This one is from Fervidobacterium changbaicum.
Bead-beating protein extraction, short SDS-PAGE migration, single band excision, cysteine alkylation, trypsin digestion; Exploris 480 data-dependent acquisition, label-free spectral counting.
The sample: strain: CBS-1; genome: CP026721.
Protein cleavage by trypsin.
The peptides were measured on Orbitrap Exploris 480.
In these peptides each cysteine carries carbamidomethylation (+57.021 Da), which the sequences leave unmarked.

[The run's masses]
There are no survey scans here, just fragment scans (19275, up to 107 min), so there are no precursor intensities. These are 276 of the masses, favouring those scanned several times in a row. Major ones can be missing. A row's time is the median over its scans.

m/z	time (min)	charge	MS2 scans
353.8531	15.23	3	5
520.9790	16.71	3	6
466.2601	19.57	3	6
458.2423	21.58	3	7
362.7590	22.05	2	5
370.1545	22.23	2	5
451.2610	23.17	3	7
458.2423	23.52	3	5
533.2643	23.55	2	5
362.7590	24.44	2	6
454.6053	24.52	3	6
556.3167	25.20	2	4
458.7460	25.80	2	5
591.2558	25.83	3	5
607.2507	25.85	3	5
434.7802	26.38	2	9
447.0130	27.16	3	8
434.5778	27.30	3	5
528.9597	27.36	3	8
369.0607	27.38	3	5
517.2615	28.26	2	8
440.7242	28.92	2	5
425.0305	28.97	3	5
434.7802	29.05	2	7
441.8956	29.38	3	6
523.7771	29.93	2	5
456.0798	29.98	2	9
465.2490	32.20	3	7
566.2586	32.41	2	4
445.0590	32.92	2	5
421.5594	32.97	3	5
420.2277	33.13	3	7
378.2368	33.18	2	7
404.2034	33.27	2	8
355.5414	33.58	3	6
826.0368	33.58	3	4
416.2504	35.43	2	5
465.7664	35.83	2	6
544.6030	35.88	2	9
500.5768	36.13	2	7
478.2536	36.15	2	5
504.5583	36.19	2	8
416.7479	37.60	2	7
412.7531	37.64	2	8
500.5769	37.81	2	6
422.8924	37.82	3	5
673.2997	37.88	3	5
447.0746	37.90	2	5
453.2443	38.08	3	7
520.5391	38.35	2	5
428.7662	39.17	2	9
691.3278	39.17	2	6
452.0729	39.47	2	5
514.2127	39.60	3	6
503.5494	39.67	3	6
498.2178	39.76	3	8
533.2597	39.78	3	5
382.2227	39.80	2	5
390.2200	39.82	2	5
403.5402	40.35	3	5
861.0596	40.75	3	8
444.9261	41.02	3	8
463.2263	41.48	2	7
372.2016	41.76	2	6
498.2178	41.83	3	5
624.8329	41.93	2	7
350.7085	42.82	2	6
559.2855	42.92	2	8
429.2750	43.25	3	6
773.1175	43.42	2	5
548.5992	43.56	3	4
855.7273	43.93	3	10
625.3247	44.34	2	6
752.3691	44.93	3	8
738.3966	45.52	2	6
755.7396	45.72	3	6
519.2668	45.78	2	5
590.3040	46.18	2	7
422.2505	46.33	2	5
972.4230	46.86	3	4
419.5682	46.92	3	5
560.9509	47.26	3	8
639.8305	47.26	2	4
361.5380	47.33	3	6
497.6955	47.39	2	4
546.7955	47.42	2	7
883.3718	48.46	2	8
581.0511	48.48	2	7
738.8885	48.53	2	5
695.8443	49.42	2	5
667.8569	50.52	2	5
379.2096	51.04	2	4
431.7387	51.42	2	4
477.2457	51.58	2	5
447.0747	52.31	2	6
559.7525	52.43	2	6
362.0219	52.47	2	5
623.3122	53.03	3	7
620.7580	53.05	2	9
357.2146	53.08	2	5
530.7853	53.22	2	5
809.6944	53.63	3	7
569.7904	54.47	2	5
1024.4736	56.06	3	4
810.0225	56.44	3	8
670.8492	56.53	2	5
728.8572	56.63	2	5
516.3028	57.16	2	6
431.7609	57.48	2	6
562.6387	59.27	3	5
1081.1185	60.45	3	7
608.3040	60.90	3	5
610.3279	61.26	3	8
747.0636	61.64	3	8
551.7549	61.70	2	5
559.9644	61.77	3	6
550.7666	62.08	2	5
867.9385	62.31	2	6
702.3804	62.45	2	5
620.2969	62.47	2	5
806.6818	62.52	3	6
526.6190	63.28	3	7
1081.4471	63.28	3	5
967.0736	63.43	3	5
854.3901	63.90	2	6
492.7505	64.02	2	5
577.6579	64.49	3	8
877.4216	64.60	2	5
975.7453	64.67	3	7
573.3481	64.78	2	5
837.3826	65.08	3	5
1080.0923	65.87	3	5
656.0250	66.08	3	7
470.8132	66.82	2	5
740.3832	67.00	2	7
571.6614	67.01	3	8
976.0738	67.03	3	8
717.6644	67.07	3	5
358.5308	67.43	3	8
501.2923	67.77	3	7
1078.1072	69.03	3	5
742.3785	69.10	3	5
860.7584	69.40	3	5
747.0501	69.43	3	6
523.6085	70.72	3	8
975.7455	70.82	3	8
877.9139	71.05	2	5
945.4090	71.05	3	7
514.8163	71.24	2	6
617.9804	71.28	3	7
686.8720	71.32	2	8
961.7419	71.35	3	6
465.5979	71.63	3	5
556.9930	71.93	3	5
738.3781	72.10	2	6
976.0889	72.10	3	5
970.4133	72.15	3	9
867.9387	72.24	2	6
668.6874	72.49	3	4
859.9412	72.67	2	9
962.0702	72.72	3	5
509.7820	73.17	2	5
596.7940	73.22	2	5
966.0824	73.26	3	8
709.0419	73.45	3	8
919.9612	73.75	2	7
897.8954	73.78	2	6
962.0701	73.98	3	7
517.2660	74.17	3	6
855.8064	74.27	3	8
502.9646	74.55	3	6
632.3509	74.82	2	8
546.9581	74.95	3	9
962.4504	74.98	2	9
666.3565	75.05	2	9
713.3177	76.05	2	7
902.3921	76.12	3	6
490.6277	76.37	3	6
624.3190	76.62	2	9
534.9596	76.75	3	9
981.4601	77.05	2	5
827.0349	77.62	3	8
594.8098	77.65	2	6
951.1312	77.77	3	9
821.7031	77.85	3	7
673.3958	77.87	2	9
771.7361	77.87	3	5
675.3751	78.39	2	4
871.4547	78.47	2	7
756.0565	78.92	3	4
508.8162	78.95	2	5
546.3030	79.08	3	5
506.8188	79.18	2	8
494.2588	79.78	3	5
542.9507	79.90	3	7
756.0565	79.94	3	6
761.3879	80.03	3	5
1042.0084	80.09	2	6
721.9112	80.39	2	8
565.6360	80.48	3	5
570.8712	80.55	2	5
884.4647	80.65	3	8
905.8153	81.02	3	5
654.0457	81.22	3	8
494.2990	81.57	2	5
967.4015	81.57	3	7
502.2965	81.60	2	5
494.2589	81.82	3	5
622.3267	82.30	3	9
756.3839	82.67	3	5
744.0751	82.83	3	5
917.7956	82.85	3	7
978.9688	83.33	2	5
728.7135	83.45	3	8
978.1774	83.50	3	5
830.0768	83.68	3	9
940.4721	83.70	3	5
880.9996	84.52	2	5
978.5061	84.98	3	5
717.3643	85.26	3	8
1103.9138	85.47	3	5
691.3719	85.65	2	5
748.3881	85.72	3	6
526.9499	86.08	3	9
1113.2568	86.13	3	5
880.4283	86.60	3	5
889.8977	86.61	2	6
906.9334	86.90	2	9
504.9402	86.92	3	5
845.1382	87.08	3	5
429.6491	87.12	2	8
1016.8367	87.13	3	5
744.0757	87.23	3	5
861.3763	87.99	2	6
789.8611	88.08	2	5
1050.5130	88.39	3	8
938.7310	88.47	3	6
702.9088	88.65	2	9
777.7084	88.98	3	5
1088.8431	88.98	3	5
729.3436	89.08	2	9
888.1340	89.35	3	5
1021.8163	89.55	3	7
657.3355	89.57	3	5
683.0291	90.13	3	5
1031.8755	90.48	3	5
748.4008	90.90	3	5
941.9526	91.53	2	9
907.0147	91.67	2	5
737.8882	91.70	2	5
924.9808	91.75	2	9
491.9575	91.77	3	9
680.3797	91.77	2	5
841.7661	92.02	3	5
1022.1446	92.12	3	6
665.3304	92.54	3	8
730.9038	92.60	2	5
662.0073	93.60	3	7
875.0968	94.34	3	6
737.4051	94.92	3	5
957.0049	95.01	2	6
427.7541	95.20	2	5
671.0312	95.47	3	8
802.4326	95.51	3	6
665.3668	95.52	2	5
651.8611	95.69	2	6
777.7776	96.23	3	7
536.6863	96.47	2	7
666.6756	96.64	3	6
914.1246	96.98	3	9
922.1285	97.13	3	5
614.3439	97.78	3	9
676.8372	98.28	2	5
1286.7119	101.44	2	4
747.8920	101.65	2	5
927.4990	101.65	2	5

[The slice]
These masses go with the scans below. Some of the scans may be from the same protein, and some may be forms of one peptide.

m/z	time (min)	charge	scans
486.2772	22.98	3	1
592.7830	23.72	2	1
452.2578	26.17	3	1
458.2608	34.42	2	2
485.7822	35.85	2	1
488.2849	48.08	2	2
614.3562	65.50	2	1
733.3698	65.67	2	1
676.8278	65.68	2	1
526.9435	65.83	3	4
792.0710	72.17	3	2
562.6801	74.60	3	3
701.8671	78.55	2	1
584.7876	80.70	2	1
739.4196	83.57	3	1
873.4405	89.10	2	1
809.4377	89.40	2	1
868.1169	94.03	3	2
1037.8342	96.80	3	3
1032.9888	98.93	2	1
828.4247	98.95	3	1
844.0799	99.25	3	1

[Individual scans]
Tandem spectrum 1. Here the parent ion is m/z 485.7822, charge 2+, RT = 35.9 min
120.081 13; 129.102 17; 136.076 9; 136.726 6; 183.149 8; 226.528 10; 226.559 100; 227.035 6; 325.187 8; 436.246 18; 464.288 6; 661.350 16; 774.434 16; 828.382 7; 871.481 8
Likeliest peptide: VPLNELSAK [90%]
Identified fragments: 661.350 = y6, 774.434 = y7, 871.481 = y8, 436.246 = y8^2, 129.102 = y1-H2O, 325.187 = internal PLN

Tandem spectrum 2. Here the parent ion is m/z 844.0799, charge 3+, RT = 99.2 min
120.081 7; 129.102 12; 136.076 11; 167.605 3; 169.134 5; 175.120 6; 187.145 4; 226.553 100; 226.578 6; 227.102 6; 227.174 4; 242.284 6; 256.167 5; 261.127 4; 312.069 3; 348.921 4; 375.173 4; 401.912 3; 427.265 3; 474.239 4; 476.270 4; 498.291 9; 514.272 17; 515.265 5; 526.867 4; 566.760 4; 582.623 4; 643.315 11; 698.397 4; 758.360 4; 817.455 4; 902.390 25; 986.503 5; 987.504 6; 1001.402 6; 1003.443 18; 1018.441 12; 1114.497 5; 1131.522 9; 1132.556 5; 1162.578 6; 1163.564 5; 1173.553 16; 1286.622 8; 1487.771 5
Likeliest peptide: M[+15.9949]LNVGDWDAIIIGLTGSDEPQGGR [99%]
Identified fragments: 175.120 = y1, 514.272 = y5, 643.315 = y6, 902.390 = y9, 1003.443 = y10, 1173.553 = y12, 1286.622 = y13, 261.127 = b2, 375.173 = b3, 474.239 = b4, 1018.441 = b9, 1131.522 = b10, 1001.402 = b9-NH3, 1114.497 = b10-NH3

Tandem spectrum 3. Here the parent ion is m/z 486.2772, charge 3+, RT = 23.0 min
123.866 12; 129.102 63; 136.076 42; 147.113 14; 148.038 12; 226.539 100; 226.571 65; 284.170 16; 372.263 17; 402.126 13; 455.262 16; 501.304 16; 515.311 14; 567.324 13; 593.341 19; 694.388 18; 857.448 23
Likeliest peptide: TKGTIVYTFNGKK [90%]
Identified fragments: 147.113 = y1, 593.341 = y5, 694.388 = y6, 857.448 = y7, 501.304 = b5, 129.102 = y1-H2O, 136.076 = immonium Y

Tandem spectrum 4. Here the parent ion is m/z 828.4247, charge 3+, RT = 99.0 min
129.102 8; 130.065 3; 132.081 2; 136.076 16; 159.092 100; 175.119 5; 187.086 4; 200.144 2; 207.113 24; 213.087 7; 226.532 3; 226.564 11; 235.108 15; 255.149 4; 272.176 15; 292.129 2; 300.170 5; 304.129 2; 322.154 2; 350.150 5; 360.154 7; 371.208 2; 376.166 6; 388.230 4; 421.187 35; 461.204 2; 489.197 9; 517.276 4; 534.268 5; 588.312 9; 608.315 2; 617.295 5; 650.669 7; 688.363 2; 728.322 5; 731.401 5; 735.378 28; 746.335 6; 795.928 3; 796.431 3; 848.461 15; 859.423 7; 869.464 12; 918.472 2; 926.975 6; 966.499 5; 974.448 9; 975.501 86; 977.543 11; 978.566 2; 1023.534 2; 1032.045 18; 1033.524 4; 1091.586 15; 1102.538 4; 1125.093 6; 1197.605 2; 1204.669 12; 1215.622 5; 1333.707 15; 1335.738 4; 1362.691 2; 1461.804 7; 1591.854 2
Likeliest peptide: AYWLPDFEKEIDKIFAENVR [99%]
Identified fragments: 175.119 = y1, 388.230 = y3, 517.276 = y4, 588.312 = y5, 735.378 = y6, 848.461 = y7, 1091.586 = y9, 1204.669 = y10, 1333.707 = y11, 1461.804 = y12, 731.401 = y12^2, 795.928 = y13^2, 869.464 = y14^2, 926.975 = y15^2, 975.501 = y16^2, 1032.045 = y17^2, 688.363 = y17^3, 1125.093 = y18^2, 235.108 = b2, 421.187 = b3, 534.268 = b4, 371.208 = y3-NH3, 966.499 = y16-H2O^2, 1023.534 = y17-NH3^2, 1197.605 = y19-H2O^2, 207.113 = a2, 213.087 = internal PD, 272.176 = internal WL-CO, 300.170 = internal WL, 322.154 = internal YW-CO, 350.150 = internal YW, 360.154 = internal PDF, 489.197 = internal PDFE, 617.295 = internal PDFEK, 746.335 = internal PDFEKE, 136.076 = immonium Y, 159.092 = immonium W, 796.431 = y13^2 13C

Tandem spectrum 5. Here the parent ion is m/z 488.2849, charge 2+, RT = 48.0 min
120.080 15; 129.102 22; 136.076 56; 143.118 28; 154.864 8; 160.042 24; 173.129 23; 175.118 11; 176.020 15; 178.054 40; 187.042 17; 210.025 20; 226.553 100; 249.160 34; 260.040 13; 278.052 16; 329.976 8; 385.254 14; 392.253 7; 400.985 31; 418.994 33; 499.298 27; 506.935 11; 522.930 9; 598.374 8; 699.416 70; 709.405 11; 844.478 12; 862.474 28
Likeliest peptide: IYTVNPLR [99%]
Identified fragments: 175.118 = y1, 385.254 = y3, 499.298 = y4, 699.416 = y6, 862.474 = y7, 249.160 = a2, 136.076 = immonium Y

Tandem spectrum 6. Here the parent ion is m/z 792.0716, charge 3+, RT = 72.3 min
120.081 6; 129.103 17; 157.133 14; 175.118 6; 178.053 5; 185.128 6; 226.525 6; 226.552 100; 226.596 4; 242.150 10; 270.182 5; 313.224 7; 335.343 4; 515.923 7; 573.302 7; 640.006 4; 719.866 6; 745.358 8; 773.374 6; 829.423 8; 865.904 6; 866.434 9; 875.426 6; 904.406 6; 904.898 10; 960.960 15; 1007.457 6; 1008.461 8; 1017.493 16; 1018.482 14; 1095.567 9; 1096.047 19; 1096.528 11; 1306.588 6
Likeliest peptide: AIGVILFDREEIGSEGDAGAQAR [90%]
Identified fragments: 175.118 = y1, 573.302 = y6, 745.358 = y8, 773.374 = y15^2, 904.406 = y17^2, 960.960 = y18^2, 1017.493 = y19^2, 185.128 = b2, 242.150 = b3, 157.133 = a2, 270.182 = internal IGV, 120.081 = immonium F

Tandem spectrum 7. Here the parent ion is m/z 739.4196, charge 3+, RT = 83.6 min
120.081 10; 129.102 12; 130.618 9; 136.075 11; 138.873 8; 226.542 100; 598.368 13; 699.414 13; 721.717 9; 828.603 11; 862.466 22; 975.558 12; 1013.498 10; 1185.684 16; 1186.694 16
Likeliest peptide: FQKLASENLPLIYTVNPLR [90%]
Identified fragments: 598.368 = y5, 699.414 = y6, 862.466 = y7, 975.558 = y8, 1185.684 = y10, 120.081 = immonium F, 136.075 = immonium Y, 1186.694 = y10 13C

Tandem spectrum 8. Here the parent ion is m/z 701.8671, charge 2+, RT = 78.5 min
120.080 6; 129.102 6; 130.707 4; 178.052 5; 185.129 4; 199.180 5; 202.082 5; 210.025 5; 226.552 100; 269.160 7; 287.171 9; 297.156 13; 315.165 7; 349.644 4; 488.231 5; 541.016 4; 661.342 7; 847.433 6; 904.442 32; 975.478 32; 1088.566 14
Likeliest peptide: GGSIIAGWMIQNR [99%]
Identified fragments: 661.342 = y5, 904.442 = y7, 975.478 = y8, 1088.566 = y9, 202.082 = b3, 315.165 = b4, 297.156 = b4-H2O, 287.171 = a4, 185.129 = internal IA, 488.231 = internal GWMI

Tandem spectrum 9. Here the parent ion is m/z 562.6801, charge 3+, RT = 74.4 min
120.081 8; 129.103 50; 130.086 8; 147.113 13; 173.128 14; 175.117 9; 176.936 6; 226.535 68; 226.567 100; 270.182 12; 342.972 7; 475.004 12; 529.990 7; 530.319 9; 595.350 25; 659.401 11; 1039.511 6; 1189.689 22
Likeliest peptide: VGLVKPWVFRPFIK [90%]
Identified fragments: 147.113 = y1, 1189.689 = y9, 595.350 = y9^2, 659.401 = y10^2, 270.182 = b3, 130.086 = y1-NH3, 129.103 = a2, 120.081 = immonium F

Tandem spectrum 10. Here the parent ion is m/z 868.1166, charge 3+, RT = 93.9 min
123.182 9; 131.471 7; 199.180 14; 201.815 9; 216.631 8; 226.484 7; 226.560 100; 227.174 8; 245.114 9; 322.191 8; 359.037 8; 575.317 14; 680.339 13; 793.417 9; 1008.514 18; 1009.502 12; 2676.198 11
Likeliest peptide: LLSNFSTSSVIGSSTIGSAIAAHVGPE [60%]
Identified fragments: 245.114 = y2, 680.339 = y7, 793.417 = y8, 1008.514 = y11, 227.174 = b2, 575.317 = b5, 199.180 = a2

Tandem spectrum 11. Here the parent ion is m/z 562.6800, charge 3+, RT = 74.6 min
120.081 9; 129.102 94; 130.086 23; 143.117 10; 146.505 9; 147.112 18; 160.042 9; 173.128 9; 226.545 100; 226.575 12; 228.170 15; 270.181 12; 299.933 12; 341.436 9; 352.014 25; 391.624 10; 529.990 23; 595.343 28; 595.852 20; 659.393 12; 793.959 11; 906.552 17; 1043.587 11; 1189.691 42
The same precursor as scan 9 and at about the same time. Recurring here: that scan's b3, y1, y9, y9^2 and y10^2.
Likeliest peptide: VGLVKPWVFRPFIK [90%]
Identified fragments: 147.112 = y1, 906.552 = y7, 1189.691 = y9, 595.343 = y9^2, 659.393 = y10^2, 270.181 = b3, 130.086 = y1-NH3, 129.102 = a2, 228.170 = internal VK, 120.081 = immonium F

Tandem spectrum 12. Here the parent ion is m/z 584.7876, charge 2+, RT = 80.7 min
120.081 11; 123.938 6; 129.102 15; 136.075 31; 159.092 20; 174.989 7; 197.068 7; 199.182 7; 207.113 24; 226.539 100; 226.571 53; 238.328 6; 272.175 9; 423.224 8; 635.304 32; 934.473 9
Likeliest peptide: AYWLPDFEK [90%]
Identified fragments: 423.224 = y3, 635.304 = y5, 934.473 = y7, 129.102 = y1-H2O, 207.113 = a2, 120.081 = immonium F, 136.075 = immonium Y, 159.092 = immonium W

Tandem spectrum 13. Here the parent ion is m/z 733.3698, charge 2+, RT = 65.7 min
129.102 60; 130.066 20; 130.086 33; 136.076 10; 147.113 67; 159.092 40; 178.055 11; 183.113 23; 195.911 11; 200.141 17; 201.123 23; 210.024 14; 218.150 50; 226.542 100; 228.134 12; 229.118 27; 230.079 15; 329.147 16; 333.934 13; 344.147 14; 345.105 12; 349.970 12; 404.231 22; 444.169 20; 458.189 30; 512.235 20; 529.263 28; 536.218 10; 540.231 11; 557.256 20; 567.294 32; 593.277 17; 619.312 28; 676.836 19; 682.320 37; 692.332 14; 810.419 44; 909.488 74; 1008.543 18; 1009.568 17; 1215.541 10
Likeliest peptide: LDDNVVKDYWAK [99%]
Identified fragments: 147.113 = y1, 218.150 = y2, 404.231 = y3, 567.294 = y4, 682.320 = y5, 810.419 = y6, 909.488 = y7, 1008.543 = y8, 619.312 = y10^2, 676.836 = y11^2, 229.118 = b2, 344.147 = b3, 458.189 = b4, 557.256 = b5, 129.102 = y1-H2O, 130.086 = y1-NH3, 200.141 = y2-H2O, 540.231 = b5-NH3, 201.123 = a2, 529.263 = a5, 230.079 = internal DN, 329.147 = internal DNV, 345.105 = internal DDN, 536.218 = internal DYWA, 136.076 = immonium Y, 159.092 = immonium W

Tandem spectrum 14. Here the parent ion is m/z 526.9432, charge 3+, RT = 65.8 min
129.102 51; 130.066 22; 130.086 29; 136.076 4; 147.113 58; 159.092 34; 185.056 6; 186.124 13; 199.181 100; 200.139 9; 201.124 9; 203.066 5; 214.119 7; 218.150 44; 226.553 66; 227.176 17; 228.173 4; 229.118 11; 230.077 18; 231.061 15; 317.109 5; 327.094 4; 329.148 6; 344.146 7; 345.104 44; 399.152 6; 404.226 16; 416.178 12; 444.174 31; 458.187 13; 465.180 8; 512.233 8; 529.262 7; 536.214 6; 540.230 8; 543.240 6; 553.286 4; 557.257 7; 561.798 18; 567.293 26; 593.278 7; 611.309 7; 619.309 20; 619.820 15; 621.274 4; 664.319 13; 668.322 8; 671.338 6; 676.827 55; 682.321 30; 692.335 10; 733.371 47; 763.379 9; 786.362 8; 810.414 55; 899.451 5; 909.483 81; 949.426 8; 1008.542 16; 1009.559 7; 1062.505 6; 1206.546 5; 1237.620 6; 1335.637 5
Against scan 13, this peptide measures about 113.08 Da heavier. Recurring here: that scan's y2, y3, y4, y5, y6, y7, y10^2 and y11^2.
Likeliest peptide: ILDDNVVKDYWAK [99%]
Identified fragments: 147.113 = y1, 218.150 = y2, 404.226 = y3, 567.293 = y4, 682.321 = y5, 810.414 = y6, 909.483 = y7, 561.798 = y9^2, 1237.620 = y10, 619.309 = y10^2, 676.827 = y11^2, 733.371 = y12^2, 227.176 = b2, 129.102 = y1-H2O, 130.086 = y1-NH3, 200.139 = y2-H2O, 201.124 = y2-NH3, 553.286 = y9-NH3^2, 199.181 = a2, 186.124 = internal NV-CO, 203.066 = internal DD-CO, 214.119 = internal NV, 228.173 = internal VK, 229.118 = internal LD, 230.077 = internal DN, 231.061 = internal DD, 329.148 = internal DNV, 344.146 = internal LDD, 345.104 = internal DDN, 444.174 = internal DDNV, 458.187 = internal LDDN, 465.180 = internal DYW, 536.214 = internal DYWA, 136.076 = immonium Y, 159.092 = immonium W

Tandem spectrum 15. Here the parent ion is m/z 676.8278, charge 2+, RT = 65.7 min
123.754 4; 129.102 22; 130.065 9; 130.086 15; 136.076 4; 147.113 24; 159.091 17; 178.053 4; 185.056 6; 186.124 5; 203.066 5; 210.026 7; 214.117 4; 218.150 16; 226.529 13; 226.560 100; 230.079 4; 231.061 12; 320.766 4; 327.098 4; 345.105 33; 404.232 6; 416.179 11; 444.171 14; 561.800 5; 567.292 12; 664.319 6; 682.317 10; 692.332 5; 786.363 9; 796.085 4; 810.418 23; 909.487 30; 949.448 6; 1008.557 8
Against scan 13, the neutral mass is about 113.08 Da lighter. Recurring here: that scan's y1, y2, y3, y4, y5, y6, y7 and y8. Moved by the same mass: scan 13's b3 to 231.061 (b2 here), b4 to 345.105 (b3 here), b5 to 444.171 (b4 here).
Likeliest peptide: DDNVVKDYWAK [99%]
Identified fragments: 147.113 = y1, 218.150 = y2, 404.232 = y3, 567.292 = y4, 682.317 = y5, 810.418 = y6, 909.487 = y7, 1008.557 = y8, 561.800 = y9^2, 231.061 = b2, 345.105 = b3, 444.171 = b4, 786.363 = b7, 129.102 = y1-H2O, 130.086 = y1-NH3, 664.319 = y5-H2O, 327.098 = b3-H2O, 203.066 = a2, 416.179 = a4, 186.124 = internal NV-CO, 214.117 = internal NV, 230.079 = internal DN, 136.076 = immonium Y, 159.091 = immonium W

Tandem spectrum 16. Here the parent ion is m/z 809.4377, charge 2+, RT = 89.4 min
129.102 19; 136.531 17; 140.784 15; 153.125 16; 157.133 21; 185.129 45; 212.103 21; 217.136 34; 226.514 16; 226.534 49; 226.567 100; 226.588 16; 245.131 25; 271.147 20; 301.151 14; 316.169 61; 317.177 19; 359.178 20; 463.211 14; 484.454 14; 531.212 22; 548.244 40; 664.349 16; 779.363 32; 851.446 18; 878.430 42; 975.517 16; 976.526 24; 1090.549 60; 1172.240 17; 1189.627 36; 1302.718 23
Likeliest peptide: LAMLVDGNWTISGIK [90%]
Identified fragments: 975.517 = y9, 1090.549 = y10, 1189.627 = y11, 1302.718 = y12, 185.129 = b2, 316.169 = b3, 129.102 = y1-H2O, 157.133 = a2

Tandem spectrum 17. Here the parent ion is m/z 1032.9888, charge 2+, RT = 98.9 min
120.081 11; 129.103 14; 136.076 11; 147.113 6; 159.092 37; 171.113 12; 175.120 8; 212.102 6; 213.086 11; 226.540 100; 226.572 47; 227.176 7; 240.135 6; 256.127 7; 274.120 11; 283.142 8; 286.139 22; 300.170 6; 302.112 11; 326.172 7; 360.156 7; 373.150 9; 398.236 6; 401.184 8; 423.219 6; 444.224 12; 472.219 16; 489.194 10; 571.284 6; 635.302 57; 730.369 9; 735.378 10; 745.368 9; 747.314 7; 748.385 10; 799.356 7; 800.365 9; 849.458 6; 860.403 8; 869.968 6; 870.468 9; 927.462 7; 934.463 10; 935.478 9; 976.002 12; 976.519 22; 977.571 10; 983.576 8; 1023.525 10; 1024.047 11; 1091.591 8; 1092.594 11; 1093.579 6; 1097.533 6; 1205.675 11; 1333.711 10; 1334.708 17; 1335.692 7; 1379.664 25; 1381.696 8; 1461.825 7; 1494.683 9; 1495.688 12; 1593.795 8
Relative to scan 12, the neutral mass is about 896.40 Da heavier. Recurring here: scan 12's y3, y5 and y7.
Likeliest peptide: VADWVDPNAYWLPDFEK [99%]
Identified fragments: 147.113 = y1, 423.219 = y3, 635.302 = y5, 748.385 = y6, 934.463 = y7, 1097.533 = y8, 1379.664 = y11, 1494.683 = y12, 171.113 = b2, 286.139 = b3, 472.219 = b4, 571.284 = b5, 129.103 = y1-H2O, 730.369 = y6-H2O, 444.224 = a4, 283.142 = internal PNA, 326.172 = internal LPD, 360.156 = internal PDF, 373.150 = internal ADW, 401.184 = internal DWV, 489.194 = internal PDFE, 745.368 = internal PNAYWL, 120.081 = immonium F, 136.076 = immonium Y, 159.092 = immonium W, 1495.688 = y12 13C

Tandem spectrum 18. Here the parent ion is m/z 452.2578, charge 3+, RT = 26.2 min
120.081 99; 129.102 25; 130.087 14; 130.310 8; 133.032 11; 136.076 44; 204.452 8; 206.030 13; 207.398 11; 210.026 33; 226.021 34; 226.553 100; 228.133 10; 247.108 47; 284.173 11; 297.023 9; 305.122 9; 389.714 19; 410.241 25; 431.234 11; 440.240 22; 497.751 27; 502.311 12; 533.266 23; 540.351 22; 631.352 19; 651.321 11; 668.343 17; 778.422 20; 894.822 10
Likeliest peptide: KAINIFNGNVHK [90%]
Identified fragments: 284.173 = y2, 668.343 = y6, 540.351 = b5, 129.102 = y1-H2O, 130.087 = y1-NH3, 651.321 = y6-NH3, 410.241 = b4-NH3, 120.081 = immonium F

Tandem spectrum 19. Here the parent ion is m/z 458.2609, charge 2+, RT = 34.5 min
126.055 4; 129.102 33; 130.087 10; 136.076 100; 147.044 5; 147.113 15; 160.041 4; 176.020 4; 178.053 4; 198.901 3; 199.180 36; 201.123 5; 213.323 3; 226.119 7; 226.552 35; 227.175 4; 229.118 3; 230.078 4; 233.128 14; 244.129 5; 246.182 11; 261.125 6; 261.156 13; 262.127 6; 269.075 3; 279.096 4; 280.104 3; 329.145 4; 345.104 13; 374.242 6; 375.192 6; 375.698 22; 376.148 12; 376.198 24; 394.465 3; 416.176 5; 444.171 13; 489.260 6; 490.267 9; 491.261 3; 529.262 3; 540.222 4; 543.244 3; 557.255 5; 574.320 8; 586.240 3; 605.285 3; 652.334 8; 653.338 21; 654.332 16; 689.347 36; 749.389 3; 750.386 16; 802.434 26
Against scan 14, this peptide measures about 663.30 Da lighter. Shared peaks include scan 14's b2 and y1. Moved by the same mass: scan 14's y7 to 246.182 (y2 here), y10 to 574.320 (y5 here).
Likeliest peptide: ILDDNVVK [98%]
Identified fragments: 147.113 = y1, 246.182 = y2, 574.320 = y5, 689.347 = y6, 802.434 = y7, 227.175 = b2, 129.102 = y1-H2O, 130.087 = y1-NH3, 652.334 = b6-H2O, 199.180 = a2, 329.145 = internal DNV, 345.104 = internal DDN, 444.171 = internal DDNV

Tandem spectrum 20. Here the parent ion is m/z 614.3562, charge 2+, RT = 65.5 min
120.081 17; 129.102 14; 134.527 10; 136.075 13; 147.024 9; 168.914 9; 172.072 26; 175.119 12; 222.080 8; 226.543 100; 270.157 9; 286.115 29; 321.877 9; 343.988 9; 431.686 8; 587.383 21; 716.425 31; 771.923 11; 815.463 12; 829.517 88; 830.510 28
Likeliest peptide: GNNIIEVTIVR [99%]
Identified fragments: 175.119 = y1, 587.383 = y5, 716.425 = y6, 829.517 = y7, 172.072 = b2, 286.115 = b3

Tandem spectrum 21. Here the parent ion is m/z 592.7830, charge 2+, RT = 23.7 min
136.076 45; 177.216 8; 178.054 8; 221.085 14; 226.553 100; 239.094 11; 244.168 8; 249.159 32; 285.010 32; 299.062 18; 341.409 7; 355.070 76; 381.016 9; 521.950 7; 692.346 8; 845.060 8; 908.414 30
Likeliest peptide: YISEGNNYPK [90%]
Identified fragments: 244.168 = y2, 692.346 = y6, 908.414 = y8, 249.159 = a2, 136.076 = immonium Y

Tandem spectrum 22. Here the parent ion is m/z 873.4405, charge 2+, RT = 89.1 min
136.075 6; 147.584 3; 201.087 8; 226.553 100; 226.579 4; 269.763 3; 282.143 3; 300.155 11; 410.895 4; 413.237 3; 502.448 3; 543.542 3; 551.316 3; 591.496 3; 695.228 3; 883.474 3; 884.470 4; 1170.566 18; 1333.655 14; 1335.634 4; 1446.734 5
Likeliest peptide: EAVLYGTEYFEGIVR [90%]
Identified fragments: 883.474 = y7, 1170.566 = y10, 1333.655 = y11, 1446.734 = y12, 201.087 = b2, 300.155 = b3, 413.237 = b4, 282.143 = b3-H2O, 136.075 = immonium Y, 884.470 = y7 13C

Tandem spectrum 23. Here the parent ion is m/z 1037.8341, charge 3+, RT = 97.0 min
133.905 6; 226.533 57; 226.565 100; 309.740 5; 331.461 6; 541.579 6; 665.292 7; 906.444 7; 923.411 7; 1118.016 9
Likeliest peptide: YTTASQLIFQIGSNEGHNMIAGIDNMSAK [60%]
Identified fragments: 665.292 = y6, 906.444 = y9, 923.411 = y18^2

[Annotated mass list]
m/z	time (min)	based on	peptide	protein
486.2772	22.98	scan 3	TKGTIVYTFNGKK	-
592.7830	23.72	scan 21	YISEGNNYPK	S41 family peptidase (A0ABX5QTT9)
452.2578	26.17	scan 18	KAINIFNGNVHK	-
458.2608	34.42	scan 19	ILDDNVVK	Peptide ABC transporter substrate-binding protein (A0ABX5QSF3)
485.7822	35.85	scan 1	VPLNELSAK	-
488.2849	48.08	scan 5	IYTVNPLR	Peptide ABC transporter substrate-binding protein (A0ABX5QSF3)
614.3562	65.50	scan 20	GNNIIEVTIVR	S41 family peptidase (A0ABX5QTT9)
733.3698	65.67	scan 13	LDDNVVKDYWAK	Peptide ABC transporter substrate-binding protein (A0ABX5QSF3)
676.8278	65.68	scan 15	DDNVVKDYWAK	Peptide ABC transporter substrate-binding protein (A0ABX5QSF3)
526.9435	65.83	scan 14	ILDDNVVKDYWAK	Peptide ABC transporter substrate-binding protein (A0ABX5QSF3)
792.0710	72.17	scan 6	AIGVILFDREEIGSEGDAGAQAR	M18 family aminopeptidase (A0ABX5QQN0)
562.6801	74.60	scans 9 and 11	VGLVKPWVFRPFIK	-
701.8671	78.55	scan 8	GGSIIAGWMIQNR	-
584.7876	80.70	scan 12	AYWLPDFEK	Peptide ABC transporter substrate-binding protein (A0ABX5QSF3)
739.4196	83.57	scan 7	FQKLASENLPLIYTVNPLR	Peptide ABC transporter substrate-binding protein (A0ABX5QSF3)
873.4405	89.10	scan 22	EAVLYGTEYFEGIVR	-
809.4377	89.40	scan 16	LAMLVDGNWTISGIK	-
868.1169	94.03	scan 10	LLSNFSTSSVIGSSTIGSAIAAHVGPE (uncertain)	-
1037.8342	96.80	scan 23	YTTASQLIFQIGSNEGHNMIAGIDNMSAK (uncertain)	-
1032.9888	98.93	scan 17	VADWVDPNAYWLPDFEK	Peptide ABC transporter substrate-binding protein (A0ABX5QSF3)
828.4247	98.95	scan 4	AYWLPDFEKEIDKIFAENVR	Peptide ABC transporter substrate-binding protein (A0ABX5QSF3)
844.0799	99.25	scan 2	M[+15.9949]LNVGDWDAIIIGLTGSDEPQGGR	Peptide ABC transporter substrate-binding protein (A0ABX5QSF3)

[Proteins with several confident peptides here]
- Scans 2, 4, 5, 7, 12, 13, 14, 15, 17 and 19: 10 peptides of Peptide ABC transporter substrate-binding protein (CBS1_06675, A0ABX5QSF3). These scans cover residues 452-475 and 493-552 of its 582 residues.
- Scans 20 and 21: 2 peptides of S41 family peptidase (CBS1_07270, A0ABX5QTT9). These scans cover residues 171-181 and 275-284 of its 411 residues.